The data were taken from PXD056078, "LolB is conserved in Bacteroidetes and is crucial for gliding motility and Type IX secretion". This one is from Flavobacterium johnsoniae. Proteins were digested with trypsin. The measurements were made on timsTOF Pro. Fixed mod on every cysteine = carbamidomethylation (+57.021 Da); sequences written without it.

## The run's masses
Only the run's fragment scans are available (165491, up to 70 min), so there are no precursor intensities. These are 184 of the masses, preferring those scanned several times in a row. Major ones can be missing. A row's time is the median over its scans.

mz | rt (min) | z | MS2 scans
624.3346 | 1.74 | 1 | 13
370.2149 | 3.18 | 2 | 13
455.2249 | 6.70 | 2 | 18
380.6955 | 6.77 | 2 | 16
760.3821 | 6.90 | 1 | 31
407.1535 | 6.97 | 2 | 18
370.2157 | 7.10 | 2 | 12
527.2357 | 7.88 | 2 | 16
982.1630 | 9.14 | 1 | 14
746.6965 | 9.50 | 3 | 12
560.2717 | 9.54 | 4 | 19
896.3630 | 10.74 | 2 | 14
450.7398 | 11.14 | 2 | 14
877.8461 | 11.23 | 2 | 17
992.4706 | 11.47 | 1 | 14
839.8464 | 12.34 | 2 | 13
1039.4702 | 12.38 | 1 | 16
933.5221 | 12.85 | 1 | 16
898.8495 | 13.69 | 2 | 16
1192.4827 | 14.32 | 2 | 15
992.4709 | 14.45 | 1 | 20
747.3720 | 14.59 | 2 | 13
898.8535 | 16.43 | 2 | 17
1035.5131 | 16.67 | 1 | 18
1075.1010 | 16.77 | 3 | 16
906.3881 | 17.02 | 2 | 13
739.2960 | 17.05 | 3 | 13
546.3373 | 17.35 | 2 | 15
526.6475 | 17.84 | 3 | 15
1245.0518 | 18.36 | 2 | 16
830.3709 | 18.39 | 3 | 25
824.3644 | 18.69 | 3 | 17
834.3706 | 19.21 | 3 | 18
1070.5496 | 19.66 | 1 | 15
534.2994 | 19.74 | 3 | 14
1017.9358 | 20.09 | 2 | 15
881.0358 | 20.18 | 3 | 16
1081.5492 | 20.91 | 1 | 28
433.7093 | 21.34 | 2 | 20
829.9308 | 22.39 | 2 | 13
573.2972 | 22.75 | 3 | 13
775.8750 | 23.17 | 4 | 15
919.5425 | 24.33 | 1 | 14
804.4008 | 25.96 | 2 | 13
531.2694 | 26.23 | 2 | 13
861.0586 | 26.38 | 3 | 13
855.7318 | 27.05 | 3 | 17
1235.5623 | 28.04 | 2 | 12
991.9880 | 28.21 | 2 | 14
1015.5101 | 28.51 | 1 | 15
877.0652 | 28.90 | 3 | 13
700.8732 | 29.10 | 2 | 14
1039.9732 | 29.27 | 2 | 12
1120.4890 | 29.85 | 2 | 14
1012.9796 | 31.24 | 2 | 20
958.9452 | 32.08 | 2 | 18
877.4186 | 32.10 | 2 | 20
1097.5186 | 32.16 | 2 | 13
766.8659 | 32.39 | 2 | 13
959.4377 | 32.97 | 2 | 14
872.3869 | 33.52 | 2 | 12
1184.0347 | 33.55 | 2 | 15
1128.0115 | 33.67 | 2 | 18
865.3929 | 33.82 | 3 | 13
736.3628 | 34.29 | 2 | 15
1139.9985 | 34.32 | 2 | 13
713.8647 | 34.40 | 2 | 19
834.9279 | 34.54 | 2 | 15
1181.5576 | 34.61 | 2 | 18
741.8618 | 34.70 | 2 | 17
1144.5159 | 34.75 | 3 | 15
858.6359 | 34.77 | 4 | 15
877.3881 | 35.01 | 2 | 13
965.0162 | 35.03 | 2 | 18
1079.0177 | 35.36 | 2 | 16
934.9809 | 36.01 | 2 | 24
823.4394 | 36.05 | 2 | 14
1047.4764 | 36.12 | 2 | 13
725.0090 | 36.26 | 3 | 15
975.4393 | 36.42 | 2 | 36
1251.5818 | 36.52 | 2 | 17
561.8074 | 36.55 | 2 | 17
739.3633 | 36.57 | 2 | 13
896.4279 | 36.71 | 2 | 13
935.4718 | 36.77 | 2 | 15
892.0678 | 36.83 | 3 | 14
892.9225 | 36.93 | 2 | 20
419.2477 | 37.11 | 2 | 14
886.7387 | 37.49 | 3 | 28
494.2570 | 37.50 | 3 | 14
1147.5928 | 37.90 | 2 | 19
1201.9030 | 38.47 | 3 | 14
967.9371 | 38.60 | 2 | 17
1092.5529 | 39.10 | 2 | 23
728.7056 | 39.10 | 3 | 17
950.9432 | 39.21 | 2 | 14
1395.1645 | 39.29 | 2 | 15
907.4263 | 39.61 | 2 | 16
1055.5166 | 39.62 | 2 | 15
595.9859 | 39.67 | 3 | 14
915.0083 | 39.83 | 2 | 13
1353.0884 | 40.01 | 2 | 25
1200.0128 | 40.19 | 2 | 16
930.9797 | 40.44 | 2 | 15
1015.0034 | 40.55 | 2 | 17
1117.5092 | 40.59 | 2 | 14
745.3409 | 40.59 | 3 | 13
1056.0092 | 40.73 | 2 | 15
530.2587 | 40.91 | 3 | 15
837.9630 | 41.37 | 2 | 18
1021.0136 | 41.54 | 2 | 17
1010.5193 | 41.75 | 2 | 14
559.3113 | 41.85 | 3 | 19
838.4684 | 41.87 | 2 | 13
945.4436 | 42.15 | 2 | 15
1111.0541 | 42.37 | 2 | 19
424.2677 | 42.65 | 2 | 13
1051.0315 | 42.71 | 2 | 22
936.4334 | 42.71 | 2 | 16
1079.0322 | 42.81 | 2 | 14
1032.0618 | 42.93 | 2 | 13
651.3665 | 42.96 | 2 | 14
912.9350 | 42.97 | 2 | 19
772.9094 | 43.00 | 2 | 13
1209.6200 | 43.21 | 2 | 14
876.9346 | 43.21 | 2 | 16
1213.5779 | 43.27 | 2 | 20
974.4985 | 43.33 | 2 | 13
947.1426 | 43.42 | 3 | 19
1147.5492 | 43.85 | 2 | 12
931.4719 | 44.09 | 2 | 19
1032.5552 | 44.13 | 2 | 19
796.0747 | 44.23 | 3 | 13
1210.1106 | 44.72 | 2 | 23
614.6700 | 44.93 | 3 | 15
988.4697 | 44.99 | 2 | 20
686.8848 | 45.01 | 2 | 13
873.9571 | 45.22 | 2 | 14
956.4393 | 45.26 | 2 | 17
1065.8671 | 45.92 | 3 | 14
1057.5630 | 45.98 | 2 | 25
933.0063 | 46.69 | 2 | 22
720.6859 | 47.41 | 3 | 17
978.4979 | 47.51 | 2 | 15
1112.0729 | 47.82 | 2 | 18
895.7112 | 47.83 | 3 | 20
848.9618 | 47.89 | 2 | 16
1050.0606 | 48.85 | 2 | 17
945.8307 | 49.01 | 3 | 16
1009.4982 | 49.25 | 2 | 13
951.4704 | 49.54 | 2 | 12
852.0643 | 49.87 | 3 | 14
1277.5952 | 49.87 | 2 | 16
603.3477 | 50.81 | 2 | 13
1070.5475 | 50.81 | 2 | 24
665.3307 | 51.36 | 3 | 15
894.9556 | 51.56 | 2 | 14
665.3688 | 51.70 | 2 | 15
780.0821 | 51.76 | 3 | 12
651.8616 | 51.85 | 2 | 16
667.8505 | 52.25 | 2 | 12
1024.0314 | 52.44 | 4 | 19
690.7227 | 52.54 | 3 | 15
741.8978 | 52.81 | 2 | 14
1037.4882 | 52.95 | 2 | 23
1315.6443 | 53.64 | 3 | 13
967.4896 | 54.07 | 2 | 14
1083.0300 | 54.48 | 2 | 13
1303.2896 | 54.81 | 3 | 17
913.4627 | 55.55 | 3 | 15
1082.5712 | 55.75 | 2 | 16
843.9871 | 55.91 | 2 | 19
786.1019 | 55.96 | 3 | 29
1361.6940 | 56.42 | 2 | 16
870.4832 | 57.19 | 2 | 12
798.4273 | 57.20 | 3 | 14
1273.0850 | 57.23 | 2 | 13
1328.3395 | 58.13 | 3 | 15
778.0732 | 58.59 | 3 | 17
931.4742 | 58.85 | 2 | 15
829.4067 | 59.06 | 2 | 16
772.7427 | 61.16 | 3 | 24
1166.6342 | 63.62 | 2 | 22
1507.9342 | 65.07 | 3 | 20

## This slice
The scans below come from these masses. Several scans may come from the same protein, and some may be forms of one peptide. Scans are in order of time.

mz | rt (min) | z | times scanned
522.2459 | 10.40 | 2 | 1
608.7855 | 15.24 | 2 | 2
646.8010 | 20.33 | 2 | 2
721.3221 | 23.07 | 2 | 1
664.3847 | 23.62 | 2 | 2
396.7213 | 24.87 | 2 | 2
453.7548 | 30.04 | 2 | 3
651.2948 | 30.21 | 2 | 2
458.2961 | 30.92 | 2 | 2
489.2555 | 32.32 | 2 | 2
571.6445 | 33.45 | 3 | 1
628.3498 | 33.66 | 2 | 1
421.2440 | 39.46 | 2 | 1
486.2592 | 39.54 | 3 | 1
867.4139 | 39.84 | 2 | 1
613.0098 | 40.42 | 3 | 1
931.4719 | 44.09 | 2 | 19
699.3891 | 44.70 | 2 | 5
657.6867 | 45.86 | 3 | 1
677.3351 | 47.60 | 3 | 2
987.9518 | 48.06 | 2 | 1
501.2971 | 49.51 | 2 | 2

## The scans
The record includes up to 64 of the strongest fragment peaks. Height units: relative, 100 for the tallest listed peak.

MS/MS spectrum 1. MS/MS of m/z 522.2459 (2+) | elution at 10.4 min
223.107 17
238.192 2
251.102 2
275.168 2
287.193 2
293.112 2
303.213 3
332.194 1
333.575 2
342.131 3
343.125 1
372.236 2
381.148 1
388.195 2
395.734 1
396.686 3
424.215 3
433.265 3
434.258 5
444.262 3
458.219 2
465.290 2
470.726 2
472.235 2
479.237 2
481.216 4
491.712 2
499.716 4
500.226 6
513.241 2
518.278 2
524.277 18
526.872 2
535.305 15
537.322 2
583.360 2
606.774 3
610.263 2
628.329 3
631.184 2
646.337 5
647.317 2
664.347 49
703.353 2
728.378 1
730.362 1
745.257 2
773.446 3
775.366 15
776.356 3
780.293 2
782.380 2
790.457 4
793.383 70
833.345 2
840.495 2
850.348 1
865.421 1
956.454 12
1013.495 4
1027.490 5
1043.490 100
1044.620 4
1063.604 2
Proposed sequence: SYEETMKR, 99%
Peak assignments:
* 303.213 = y2 +KR
* 434.258 = y3 +M
* 535.305 = y4 +T
* 664.347 = y5 +E
* 793.383 = y6 +E
* 956.454 = y7 +Y
* 251.102 = b2 +SY
* 518.278 = y4-NH3
* 646.337 = y5-H2O
* 647.317 = y5-NH3
* 775.366 = y6-H2O
* 776.356 = y6-NH3
* 388.195 = y6-H2O 2+
* 223.107 = a2
* 513.241 = parent-H2O 2+
* 1043.490 = parent
* 293.112 = internal YE

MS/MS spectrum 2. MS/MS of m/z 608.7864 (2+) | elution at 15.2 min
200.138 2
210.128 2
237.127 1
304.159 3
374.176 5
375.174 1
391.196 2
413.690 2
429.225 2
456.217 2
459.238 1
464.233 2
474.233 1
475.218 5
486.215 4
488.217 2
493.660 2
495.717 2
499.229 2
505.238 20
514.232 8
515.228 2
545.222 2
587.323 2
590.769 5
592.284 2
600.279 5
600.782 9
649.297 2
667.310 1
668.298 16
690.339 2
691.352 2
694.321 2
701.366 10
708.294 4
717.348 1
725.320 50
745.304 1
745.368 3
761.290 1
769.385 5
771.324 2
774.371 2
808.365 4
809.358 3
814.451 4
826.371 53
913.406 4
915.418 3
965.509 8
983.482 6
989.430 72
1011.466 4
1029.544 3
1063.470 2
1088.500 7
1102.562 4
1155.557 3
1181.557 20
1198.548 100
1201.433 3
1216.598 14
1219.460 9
Proposed sequence: QVYTGYSNER, 99%
Peak assignments:
* 304.159 = y2 +ER
* 505.238 = y4 +SN
* 668.298 = y5 +Y
* 725.320 = y6 +G
* 826.371 = y7 +T
* 413.690 = y7 2+
* 989.430 = y8 +Y
* 1088.500 = y9 +V
* 391.196 = b3 +QVY
* 913.406 = b8
* 488.217 = y4-NH3
* 708.294 = y6-NH3
* 808.365 = y7-H2O
* 486.215 = y8-H2O 2+
* 374.176 = b3-NH3
* 474.233 = b4-H2O
* 475.218 = b4-NH3
* 694.321 = b6-H2O
* 200.138 = a2
* 600.279 = parent-NH3 2+
Likely interfering peptide: STNTLNNQGIR [z=2] - y5 587.323, y6 701.366, y7 814.451, y9 1029.544

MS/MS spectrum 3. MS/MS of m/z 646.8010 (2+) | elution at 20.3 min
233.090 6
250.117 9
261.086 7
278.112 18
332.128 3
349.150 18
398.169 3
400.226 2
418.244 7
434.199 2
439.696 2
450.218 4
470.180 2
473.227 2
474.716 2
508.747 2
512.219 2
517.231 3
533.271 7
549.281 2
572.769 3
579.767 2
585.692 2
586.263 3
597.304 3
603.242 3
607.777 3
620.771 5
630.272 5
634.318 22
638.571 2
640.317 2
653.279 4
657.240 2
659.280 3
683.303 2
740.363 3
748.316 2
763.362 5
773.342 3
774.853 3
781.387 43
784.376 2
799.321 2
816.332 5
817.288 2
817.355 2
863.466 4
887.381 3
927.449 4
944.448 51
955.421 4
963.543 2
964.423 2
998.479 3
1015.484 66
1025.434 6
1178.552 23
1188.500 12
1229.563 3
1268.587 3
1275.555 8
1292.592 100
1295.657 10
Proposed sequence: NYAYFTDRDK, 99%
Peak assignments:
* 418.244 = y3 +RDK
* 533.271 = y4 +D
* 634.318 = y5 +T
* 781.387 = y6 +F
* 944.448 = y7 +Y
* 1015.484 = y8 +A
* 1178.552 = y9 +Y
* 278.112 = b2 +NY
* 349.150 = b3 +A
* 512.219 = b4 +Y
* 659.280 = b5 +F
* 400.226 = y3-H2O
* 763.362 = y6-H2O
* 261.086 = b2-NH3
* 332.128 = b3-NH3
* 250.117 = a2
* 1292.592 = parent

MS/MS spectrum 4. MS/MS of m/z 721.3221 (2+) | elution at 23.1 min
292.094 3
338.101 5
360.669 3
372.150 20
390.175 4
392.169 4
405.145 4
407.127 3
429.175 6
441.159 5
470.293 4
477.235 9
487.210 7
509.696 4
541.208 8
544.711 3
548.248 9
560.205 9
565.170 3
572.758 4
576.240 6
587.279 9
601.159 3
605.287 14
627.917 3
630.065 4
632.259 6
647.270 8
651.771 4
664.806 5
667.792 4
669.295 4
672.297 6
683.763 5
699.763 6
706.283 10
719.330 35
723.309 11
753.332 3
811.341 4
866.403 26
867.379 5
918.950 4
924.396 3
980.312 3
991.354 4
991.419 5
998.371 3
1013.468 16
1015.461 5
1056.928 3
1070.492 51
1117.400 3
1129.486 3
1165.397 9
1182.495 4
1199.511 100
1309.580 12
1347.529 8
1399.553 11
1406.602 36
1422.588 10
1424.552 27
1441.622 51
Proposed sequence: NQEGFFNQSENK, 99%
Peak assignments:
* 477.235 = y4
* 605.287 = y5 +Q
* 719.330 = y6 +N
* 866.403 = y7 +F
* 1013.468 = y8 +F
* 1070.492 = y9 +G
* 372.150 = b3 +NQE
* 429.175 = b4 +G
* 576.240 = b5 +F
* 723.309 = b6 +F
* 587.279 = y5-H2O
* 1182.495 = y10-NH3
* 1309.580 = y11-H2O
* 706.283 = b6-NH3
* 548.248 = a5
* 390.175 = internal FNQ

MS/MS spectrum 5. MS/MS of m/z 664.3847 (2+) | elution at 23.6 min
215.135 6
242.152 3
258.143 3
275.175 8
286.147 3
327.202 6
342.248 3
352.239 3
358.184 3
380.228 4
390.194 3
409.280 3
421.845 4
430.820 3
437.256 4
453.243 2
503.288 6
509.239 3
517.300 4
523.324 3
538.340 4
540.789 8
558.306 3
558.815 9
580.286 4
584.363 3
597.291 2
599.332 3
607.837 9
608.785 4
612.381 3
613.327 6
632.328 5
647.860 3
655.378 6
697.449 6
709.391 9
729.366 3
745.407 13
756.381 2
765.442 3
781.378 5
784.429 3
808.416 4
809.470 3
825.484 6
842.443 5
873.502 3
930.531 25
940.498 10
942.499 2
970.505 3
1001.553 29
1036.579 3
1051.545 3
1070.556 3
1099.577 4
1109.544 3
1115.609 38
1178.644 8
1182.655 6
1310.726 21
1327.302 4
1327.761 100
Proposed sequence: LVNAGKIELDQK, 99%
Peak assignments:
* 275.175 = y2 +QK
* 390.194 = y3 +D
* 503.288 = y4 +L
* 632.328 = y5 +E
* 745.407 = y6 +I
* 873.502 = y7 +K
* 437.256 = y7 2+
* 930.531 = y8 +G
* 1001.553 = y9 +A
* 1115.609 = y10 +N
* 558.306 = y10 2+
* 607.837 = y11 2+ +V
* 327.202 = b3 +LVN
* 825.484 = b8
* 258.143 = y2-NH3
* 599.332 = y11-NH3 2+
* 380.228 = b4-H2O
* 1036.579 = b10-NH3
* 655.378 = parent-H2O 2+
* 1327.761 = parent

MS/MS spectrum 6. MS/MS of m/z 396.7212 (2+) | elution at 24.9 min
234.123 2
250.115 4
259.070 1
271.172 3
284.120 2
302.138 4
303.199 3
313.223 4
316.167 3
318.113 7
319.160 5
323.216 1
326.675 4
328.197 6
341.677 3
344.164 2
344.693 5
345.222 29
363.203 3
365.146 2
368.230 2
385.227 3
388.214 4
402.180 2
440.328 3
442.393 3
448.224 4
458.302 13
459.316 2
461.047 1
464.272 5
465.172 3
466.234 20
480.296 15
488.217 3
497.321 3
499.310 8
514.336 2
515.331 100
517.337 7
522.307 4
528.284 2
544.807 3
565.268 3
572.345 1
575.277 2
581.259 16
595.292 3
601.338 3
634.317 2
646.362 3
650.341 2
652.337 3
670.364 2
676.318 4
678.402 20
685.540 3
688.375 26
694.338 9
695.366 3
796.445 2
Proposed sequence: NYGLGIR, 99%
Peak assignments:
* 345.222 = y3 +GIR
* 458.302 = y4 +L
* 515.331 = y5 +G
* 678.402 = y6 +Y
* 448.224 = b4
* 271.172 = y2-NH3
* 328.197 = y3-NH3
* 318.113 = b3-NH3
* 488.217 = b5-NH3
* 250.115 = a2
* 388.214 = parent-NH3 2+

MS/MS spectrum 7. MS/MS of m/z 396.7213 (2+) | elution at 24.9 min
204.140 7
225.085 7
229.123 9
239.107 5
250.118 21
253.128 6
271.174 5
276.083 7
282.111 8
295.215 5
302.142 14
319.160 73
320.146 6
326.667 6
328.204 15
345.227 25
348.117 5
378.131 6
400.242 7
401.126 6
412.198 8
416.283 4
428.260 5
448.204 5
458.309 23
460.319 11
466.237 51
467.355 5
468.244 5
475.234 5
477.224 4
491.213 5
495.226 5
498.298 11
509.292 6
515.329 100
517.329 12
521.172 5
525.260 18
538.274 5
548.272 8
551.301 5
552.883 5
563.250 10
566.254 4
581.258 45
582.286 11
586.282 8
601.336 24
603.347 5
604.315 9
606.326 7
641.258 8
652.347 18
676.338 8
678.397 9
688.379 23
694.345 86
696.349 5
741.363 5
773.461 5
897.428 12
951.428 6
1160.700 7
Same precursor as scan 6 and at about the same time. Shared peaks include scan 6's y3, y4, y5 and y6.
Proposed sequence: NYGLGIR, 98%
Peak assignments:
* 345.227 = y3 +GIR
* 458.309 = y4 +L
* 515.329 = y5 +G
* 678.397 = y6 +Y
* 271.174 = y2-NH3
* 328.204 = y3-NH3
* 498.298 = y5-NH3
* 250.118 = a2

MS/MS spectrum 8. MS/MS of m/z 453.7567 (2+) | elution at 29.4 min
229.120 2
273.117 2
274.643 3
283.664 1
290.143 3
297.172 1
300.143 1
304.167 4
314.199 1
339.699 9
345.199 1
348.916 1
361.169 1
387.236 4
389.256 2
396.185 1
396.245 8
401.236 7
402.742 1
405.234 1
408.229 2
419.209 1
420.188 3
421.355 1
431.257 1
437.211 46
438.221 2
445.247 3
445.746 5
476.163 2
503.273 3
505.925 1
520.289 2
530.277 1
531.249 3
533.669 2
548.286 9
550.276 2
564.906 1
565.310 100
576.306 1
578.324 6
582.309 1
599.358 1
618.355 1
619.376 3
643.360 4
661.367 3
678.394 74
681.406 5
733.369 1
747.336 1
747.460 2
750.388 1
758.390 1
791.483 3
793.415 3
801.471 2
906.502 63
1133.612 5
Proposed sequence: DLLKFDR, 99%
Peak assignments:
* 290.143 = y2 +DR
* 437.211 = y3 +F
* 565.310 = y4 +K
* 678.394 = y5 +L
* 339.699 = y5 2+
* 791.483 = y6 +L
* 396.245 = y6 2+
* 229.120 = b2 +DL
* 273.117 = y2-NH3
* 419.209 = y3-H2O
* 420.188 = y3-NH3
* 548.286 = y4-NH3
* 274.643 = y4-NH3 2+
* 661.367 = y5-NH3
* 387.236 = y6-H2O 2+
* 599.358 = b5-H2O
* 445.247 = parent-NH3 2+
* 906.502 = parent
* 389.256 = internal LKF

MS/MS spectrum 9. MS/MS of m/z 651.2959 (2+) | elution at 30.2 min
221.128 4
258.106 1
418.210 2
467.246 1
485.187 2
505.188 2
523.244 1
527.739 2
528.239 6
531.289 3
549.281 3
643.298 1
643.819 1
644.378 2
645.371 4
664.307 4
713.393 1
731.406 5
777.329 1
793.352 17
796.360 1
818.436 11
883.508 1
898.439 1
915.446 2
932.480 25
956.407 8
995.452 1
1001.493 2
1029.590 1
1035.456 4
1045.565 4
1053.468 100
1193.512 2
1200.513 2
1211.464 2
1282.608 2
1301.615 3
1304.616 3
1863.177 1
Proposed sequence: TFPYEDCTIR, 99%
Peak assignments:
* 549.281 = y4
* 664.307 = y5 +D
* 793.352 = y6 +E
* 956.407 = y7 +Y
* 1053.468 = y8 +P
* 1035.456 = y8-H2O
* 221.128 = a2
Likely interfering peptide: ADAINSSILNER [z=2] - b3 258.106, y4 531.289, y6 731.406, y7 818.436, y8 932.480, y9 1045.565

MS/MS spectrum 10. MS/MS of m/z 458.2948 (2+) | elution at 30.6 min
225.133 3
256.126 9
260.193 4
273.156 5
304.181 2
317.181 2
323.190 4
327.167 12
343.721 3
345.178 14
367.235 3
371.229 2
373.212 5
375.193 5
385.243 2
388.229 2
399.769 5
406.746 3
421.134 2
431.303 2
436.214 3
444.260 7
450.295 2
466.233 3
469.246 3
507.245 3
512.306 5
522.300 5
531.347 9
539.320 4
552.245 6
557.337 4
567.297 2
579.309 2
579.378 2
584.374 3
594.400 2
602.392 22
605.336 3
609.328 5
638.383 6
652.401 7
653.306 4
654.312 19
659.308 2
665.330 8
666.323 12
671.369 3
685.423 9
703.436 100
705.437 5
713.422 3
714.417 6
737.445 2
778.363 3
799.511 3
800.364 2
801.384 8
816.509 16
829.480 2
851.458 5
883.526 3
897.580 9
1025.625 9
Proposed sequence: VLTATAVLK, 99%
Peak assignments:
* 260.193 = y2 +LK
* 531.347 = y5 +TAV
* 602.392 = y6 +A
* 703.436 = y7 +T
* 816.509 = y8 +L
* 385.243 = b4
* 557.337 = b6 +TA
* 584.374 = y6-H2O
* 685.423 = y7-H2O
* 367.235 = b4-H2O
* 539.320 = b6-H2O
* 638.383 = b7-H2O
* 345.178 = internal TATA

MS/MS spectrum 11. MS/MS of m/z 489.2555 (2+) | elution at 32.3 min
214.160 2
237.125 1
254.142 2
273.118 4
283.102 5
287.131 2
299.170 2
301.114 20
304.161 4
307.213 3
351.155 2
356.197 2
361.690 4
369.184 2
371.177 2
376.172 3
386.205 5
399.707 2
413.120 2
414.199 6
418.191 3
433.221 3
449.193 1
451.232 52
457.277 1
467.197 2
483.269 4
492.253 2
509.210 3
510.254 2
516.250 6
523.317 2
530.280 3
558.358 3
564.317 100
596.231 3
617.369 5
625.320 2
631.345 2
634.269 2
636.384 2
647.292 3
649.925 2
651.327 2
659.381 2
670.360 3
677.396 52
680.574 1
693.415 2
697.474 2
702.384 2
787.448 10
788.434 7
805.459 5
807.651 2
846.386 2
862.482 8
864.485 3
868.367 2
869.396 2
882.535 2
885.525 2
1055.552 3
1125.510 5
Proposed sequence: N(deam)GQIIFER, 99%
Peak assignments:
* 304.161 = y2 +ER
* 451.232 = y3 +F
* 564.317 = y4 +I
* 677.396 = y5 +I
* 805.459 = y6 +Q
* 862.482 = y7 +G
* 301.114 = b3 +N(deam)GQ
* 414.199 = b4 +I
* 287.131 = y2-NH3
* 433.221 = y3-H2O
* 659.381 = y5-H2O
* 787.448 = y6-H2O
* 788.434 = y6-NH3
* 283.102 = b3-H2O
* 510.254 = b5-NH3
* 273.118 = a3
* 386.205 = a4
* 299.170 = internal GQI

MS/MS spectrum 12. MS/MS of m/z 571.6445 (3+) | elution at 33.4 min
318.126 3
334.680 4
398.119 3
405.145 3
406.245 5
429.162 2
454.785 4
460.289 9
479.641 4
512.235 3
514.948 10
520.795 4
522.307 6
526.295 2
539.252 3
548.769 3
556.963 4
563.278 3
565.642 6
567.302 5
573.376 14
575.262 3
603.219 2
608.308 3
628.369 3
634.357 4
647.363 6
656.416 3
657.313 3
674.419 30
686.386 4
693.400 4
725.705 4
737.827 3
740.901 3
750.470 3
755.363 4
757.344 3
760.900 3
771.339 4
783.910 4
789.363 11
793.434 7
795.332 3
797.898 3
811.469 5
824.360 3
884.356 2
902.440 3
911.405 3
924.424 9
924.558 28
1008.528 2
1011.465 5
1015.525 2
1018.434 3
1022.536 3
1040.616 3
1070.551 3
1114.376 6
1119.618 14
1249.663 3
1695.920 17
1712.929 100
Proposed sequence: KSETEVDIHTILTAR, 99%
Peak assignments:
* 460.289 = y4
* 573.376 = y5 +I
* 674.419 = y6 +T
* 811.469 = y7 +H
* 406.245 = y7 2+
* 924.558 = y8 +I
* 634.357 = y11 2+ +EVD
* 575.262 = b5
* 789.363 = b7 +VD
* 902.440 = b8 +I
* 656.416 = y6-H2O
* 783.910 = y14-H2O 2+
* 657.313 = b6-NH3
* 771.339 = b7-H2O
* 760.900 = b14-H2O 2+
* 565.642 = parent-H2O 3+

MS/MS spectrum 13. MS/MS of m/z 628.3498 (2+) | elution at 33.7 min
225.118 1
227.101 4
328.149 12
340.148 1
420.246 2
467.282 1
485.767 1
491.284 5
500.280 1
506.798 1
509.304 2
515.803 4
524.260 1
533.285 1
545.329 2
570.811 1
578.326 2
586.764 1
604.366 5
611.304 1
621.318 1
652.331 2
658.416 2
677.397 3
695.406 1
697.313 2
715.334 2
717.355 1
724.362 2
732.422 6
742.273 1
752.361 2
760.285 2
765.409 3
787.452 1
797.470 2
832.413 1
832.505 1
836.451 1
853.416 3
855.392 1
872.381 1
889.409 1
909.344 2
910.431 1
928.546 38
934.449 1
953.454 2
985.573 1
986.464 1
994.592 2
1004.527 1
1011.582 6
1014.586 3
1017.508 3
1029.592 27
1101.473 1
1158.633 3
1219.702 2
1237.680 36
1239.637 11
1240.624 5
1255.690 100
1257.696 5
Proposed sequence: PETPVQIASVSK, 99%
Peak assignments:
* 420.246 = y4
* 491.284 = y5 +A
* 604.366 = y6 +I
* 732.422 = y7 +Q
* 928.546 = y9 +PV
* 1029.592 = y10 +T
* 1158.633 = y11 +E
* 227.101 = b2 +PE
* 328.149 = b3 +T
* 652.331 = b6 +PVQ
* 765.409 = b7 +I
* 836.451 = b8 +A
* 1011.582 = y10-H2O
* 570.811 = y11-H2O 2+
* 1004.527 = b10-H2O
* 1255.690 = parent
* 509.304 = internal PVQIA

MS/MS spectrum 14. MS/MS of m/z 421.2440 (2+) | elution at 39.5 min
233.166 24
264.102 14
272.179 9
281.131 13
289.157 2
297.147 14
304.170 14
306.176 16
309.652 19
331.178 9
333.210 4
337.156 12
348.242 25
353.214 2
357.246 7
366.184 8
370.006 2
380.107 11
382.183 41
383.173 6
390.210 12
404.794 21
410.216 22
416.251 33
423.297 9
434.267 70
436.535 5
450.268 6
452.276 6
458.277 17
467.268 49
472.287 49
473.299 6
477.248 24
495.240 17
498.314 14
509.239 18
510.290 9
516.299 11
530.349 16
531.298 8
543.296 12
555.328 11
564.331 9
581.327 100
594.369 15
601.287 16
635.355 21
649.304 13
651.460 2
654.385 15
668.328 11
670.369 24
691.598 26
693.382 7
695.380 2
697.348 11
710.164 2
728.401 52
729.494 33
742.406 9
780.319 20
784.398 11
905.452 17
Proposed sequence: not identified

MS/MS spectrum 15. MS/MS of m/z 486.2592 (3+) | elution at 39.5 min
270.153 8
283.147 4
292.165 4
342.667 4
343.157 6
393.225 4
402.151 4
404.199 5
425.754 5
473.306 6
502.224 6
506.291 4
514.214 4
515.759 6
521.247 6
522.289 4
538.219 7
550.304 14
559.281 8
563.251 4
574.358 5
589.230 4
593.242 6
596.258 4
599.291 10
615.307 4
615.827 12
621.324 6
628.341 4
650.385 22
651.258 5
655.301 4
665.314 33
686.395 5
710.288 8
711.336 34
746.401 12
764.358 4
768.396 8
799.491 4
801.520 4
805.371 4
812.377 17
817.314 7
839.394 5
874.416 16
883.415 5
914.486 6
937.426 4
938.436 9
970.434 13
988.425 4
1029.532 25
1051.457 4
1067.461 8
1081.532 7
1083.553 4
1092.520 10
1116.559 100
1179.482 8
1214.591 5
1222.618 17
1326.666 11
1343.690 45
Proposed sequence: INLSDTYKDFIK, 99%
Peak assignments:
* 522.289 = y4
* 650.385 = y5 +K
* 914.486 = y7 +TY
* 1029.532 = y8 +D
* 1116.559 = y9 +S
* 1343.690 = y11 +NL
* 599.291 = b10 2+
* 1326.666 = y11-NH3

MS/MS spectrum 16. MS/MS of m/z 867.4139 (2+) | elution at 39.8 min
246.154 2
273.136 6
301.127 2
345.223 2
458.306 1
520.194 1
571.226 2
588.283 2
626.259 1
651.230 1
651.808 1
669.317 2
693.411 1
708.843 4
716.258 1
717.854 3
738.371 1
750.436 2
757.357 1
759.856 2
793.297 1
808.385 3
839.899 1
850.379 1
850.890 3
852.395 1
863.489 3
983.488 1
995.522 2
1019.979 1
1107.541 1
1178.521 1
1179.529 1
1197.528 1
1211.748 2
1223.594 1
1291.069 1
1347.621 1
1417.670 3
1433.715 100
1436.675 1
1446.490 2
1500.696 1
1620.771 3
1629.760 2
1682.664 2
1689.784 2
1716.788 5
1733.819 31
Proposed sequence: NWPNNNMNGSFLVAR, 90%
Peak assignments:
* 246.154 = y2 +AR
* 345.223 = y3 +V
* 458.306 = y4 +L
* 301.127 = b2 +NW
* 626.259 = b5 +PNN
* 708.843 = y13-NH3 2+
* 273.136 = a2
* 1733.819 = parent
* 571.226 = internal PNNNM

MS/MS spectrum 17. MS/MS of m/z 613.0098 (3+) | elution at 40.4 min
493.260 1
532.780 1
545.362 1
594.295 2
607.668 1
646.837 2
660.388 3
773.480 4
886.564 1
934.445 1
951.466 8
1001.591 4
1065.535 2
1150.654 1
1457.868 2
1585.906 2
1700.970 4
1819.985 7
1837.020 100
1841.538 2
Proposed sequence: HNQLTNKDILDILATK, 99%
Peak assignments:
* 545.362 = y5
* 660.388 = y6 +D
* 773.480 = y7 +L
* 886.564 = y8 +I
* 1001.591 = y9 +D
* 1457.868 = y13
* 1585.906 = y14 +Q
* 493.260 = b4
* 594.295 = b5 +T
* 951.466 = b8 +NKD
* 532.780 = b9 2+ +I
* 646.837 = b11 2+ +LD
* 934.445 = b8-NH3
* 1837.020 = parent

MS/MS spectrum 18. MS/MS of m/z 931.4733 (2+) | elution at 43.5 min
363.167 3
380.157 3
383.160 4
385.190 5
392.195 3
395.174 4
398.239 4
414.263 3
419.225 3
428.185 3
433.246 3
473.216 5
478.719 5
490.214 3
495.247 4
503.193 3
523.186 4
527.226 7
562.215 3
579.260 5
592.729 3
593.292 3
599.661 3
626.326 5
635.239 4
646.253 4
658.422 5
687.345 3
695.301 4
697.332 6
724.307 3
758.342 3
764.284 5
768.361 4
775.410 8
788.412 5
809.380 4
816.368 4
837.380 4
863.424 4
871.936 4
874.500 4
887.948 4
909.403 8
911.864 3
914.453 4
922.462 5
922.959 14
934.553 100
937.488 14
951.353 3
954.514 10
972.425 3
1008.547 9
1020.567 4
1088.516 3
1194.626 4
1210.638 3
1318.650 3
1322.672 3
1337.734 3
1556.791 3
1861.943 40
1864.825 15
Proposed sequence: SAFGYQSLAYAGLETGVK, 90%
Peak assignments:
* 937.488 = y9
* 1008.547 = y10 +A
* 1556.791 = y15
* 887.948 = y17 2+ +AF
* 363.167 = b4
* 1088.516 = b10
* 724.307 = b7-NH3
* 837.380 = b8-NH3
* 922.462 = parent-H2O 2+
* 922.959 = parent-NH3 2+
* 1861.943 = parent

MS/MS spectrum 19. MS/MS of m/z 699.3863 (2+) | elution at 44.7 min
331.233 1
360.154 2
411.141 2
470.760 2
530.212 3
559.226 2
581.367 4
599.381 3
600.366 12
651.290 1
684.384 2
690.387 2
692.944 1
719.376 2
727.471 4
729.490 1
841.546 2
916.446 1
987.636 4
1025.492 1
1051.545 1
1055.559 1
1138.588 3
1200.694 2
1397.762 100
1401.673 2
Proposed sequence: (pyro)-QSPDFLKPELLK, 99%
Peak assignments:
* 599.381 = y5
* 727.471 = y6 +K
* 987.636 = y8 +FL
* 600.366 = y10 2+ +PD
* 1025.492 = b9
* 1138.588 = b10 +L
* 581.367 = y5-H2O
* 690.387 = parent-H2O 2+

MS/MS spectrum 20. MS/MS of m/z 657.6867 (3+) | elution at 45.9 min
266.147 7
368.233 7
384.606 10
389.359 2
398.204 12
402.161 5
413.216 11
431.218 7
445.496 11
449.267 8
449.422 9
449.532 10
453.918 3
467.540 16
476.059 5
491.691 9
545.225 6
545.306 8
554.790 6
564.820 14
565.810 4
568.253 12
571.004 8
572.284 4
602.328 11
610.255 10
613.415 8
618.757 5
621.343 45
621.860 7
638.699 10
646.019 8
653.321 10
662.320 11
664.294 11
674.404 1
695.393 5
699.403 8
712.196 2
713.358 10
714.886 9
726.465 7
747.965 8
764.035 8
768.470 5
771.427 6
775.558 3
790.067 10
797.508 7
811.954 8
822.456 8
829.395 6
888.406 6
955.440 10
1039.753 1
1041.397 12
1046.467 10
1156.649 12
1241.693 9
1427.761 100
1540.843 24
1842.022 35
Proposed sequence: ESLTLWITDDANKVPIR, 90%
Peak assignments:
* 726.465 = y6
* 797.508 = y7 +A
* 1241.693 = y11
* 621.343 = y11 2+
* 1427.761 = y12 +W
* 1540.843 = y13 +L
* 1842.022 = y16 +SLT
* 431.218 = b4
* 368.233 = y3-NH3

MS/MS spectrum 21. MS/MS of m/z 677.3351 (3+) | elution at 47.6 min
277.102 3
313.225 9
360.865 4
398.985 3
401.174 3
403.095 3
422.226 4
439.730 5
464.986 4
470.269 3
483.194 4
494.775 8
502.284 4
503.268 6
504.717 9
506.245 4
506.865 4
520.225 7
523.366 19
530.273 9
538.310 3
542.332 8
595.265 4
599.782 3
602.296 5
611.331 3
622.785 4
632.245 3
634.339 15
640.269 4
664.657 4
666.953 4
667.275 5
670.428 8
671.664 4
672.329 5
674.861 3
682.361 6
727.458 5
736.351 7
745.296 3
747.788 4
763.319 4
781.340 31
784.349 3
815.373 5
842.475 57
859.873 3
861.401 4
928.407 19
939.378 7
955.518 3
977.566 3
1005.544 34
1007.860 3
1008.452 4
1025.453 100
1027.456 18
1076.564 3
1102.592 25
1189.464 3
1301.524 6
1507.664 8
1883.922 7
Proposed sequence: KLAPIFGDYPFNFKDEE, 99%
Peak assignments:
* 277.102 = y2 +EE
* 520.225 = y4 +KD
* 781.340 = y6 +NF
* 928.407 = y7 +F
* 1025.453 = y8 +P
* 1507.664 = y12
* 313.225 = b3 +KLA
* 523.366 = b5 +PI
* 670.428 = b6 +F
* 727.458 = b7 +G
* 842.475 = b8 +D
* 1005.544 = b9 +Y
* 503.268 = b9 2+
* 1102.592 = b10 +P
* 682.361 = b12 2+ +FN
* 763.319 = y6-H2O
* 504.717 = y8-NH3 2+
* 1883.922 = y16-H2O
* 671.664 = parent-NH3 3+
* 506.245 = internal PFNF
* 634.339 = internal PFNFK

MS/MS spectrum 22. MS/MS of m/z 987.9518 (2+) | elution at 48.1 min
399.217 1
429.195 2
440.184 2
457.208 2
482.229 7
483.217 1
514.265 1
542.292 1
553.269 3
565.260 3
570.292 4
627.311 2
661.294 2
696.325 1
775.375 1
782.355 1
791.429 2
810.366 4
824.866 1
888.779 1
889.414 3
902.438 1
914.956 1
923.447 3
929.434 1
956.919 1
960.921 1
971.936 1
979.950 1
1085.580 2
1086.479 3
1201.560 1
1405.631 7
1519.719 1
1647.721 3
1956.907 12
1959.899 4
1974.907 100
Proposed sequence: GNGVEIGFDYLDNVYGDK, 98%
Peak assignments:
* 482.229 = y4
* 810.366 = y7 +DNV
* 923.447 = y8 +L
* 1201.560 = y10 +DY
* 1405.631 = y12 +GF
* 902.438 = y16 2+
* 457.208 = b5
* 570.292 = b6 +I
* 627.311 = b7 +G
* 889.414 = b9 +FD
* 440.184 = b5-NH3
* 553.269 = b6-NH3

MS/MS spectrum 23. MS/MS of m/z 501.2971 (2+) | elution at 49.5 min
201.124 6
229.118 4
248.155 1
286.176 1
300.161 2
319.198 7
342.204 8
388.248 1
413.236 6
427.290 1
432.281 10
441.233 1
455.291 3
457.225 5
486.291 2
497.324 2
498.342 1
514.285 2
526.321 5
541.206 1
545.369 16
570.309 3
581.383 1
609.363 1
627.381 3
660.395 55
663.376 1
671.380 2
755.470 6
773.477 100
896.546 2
Compared with scan 17, the neutral mass is about 835.43 Da lighter. Shared peaks include scan 17's y5, y6 and y7.
Proposed sequence: DILDILATK, 99%
Peak assignments:
* 319.198 = y3 +ATK
* 432.281 = y4 +L
* 545.369 = y5 +I
* 660.395 = y6 +D
* 773.477 = y7 +L
* 229.118 = b2 +DI
* 342.204 = b3 +L
* 457.225 = b4 +D
* 570.309 = b5 +I
* 755.470 = y7-H2O
* 201.124 = a2
* 286.176 = internal LAT

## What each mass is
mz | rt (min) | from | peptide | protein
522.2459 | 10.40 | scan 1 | SYEETMKR | 4-hydroxyphenylpyruvate dioxygenase (A5FM06)
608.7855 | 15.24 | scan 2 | QVYTGYSNER | CubicO group peptidase, beta-lactamase class C family (A0A1M5J2I6)
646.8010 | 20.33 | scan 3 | NYAYFTDRDK | CubicO group peptidase, beta-lactamase class C family (A0A1M5J2I6)
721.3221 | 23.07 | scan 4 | NQEGFFNQSENK | ATP-dependent exonuclease (A0A1M5S170)
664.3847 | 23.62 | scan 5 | LVNAGKIELDQK | CubicO group peptidase, beta-lactamase class C family (A0A1M5J2I6)
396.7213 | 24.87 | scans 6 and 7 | NYGLGIR | CubicO group peptidase, beta-lactamase class C family (A0A1M5J2I6)
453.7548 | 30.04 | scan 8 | DLLKFDR | CubicO group peptidase, beta-lactamase class C family (A0A1M5J2I6)
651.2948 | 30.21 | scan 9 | TFPYEDCTIR | CubicO group peptidase, beta-lactamase class C family (A0A1M5J2I6)
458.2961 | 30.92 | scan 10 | VLTATAVLK | CubicO group peptidase, beta-lactamase class C family (A0A1M5J2I6)
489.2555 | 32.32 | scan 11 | N(deam)GQIIFER | CubicO group peptidase, beta-lactamase class C family (A0A1M5J2I6)
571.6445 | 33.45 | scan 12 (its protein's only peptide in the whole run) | KSETEVDIHTILTAR | Methyltransferase domain-containing protein (A0A1M5LFS7) (rests on one peptide)
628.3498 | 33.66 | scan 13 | PETPVQIASVSK | CubicO group peptidase, beta-lactamase class C family (A0A1M5J2I6)
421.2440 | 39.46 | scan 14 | no label | -
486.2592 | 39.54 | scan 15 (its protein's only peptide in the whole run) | INLSDTYKDFIK | Two component transcriptional regulator, LytTR family (A0A1M5GP47) (rests on one peptide)
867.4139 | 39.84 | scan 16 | NWPNNNMNGSFLVAR | CubicO group peptidase, beta-lactamase class C family (A0A1M5J2I6)
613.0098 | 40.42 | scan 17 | HNQLTNKDILDILATK | CubicO group peptidase, beta-lactamase class C family (A0A1M5J2I6)
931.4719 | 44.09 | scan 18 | SAFGYQSLAYAGLETGVK | 4-hydroxyphenylpyruvate dioxygenase (A5FM06)
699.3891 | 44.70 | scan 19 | (pyro)-QSPDFLKPELLK | CubicO group peptidase, beta-lactamase class C family (A0A1M5J2I6)
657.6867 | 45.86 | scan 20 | ESLTLWITDDANKVPIR | ATP-dependent exonuclease (A0A1M5S170)
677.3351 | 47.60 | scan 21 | KLAPIFGDYPFNFKDEE | CubicO group peptidase, beta-lactamase class C family (A0A1M5J2I6)
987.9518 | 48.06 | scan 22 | GNGVEIGFDYLDNVYGDK | CubicO group peptidase, beta-lactamase class C family (A0A1M5J2I6)
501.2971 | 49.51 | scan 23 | DILDILATK | CubicO group peptidase, beta-lactamase class C family (A0A1M5J2I6)

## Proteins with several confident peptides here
- Scans 1 and 18: 2 peptides of 4-hydroxyphenylpyruvate dioxygenase (Fjoh_0729, A5FM06). These scans cover residues 47-64 and 114-121 of its 386 residues.
- Scans 2, 3, 5, 6, 7, 8, 9, 10, 11, 13, 16, 17, 19, 21, 22 and 23: 15 peptides of CubicO group peptidase, beta-lactamase class C family (SAMN05444388_102346, A0A1M5J2I6). These scans cover residues 71-93, 108-140, 147-156, 167-176, 182-197, 266-283, 291-297, 300-321, 326-332 and 382-398 of its 398 residues.
- Scans 4 and 20: 2 peptides of ATP-dependent exonuclease (SAMN05444388_10984, A0A1M5S170). These scans cover residues 107-118 and 212-228 of its 257 residues.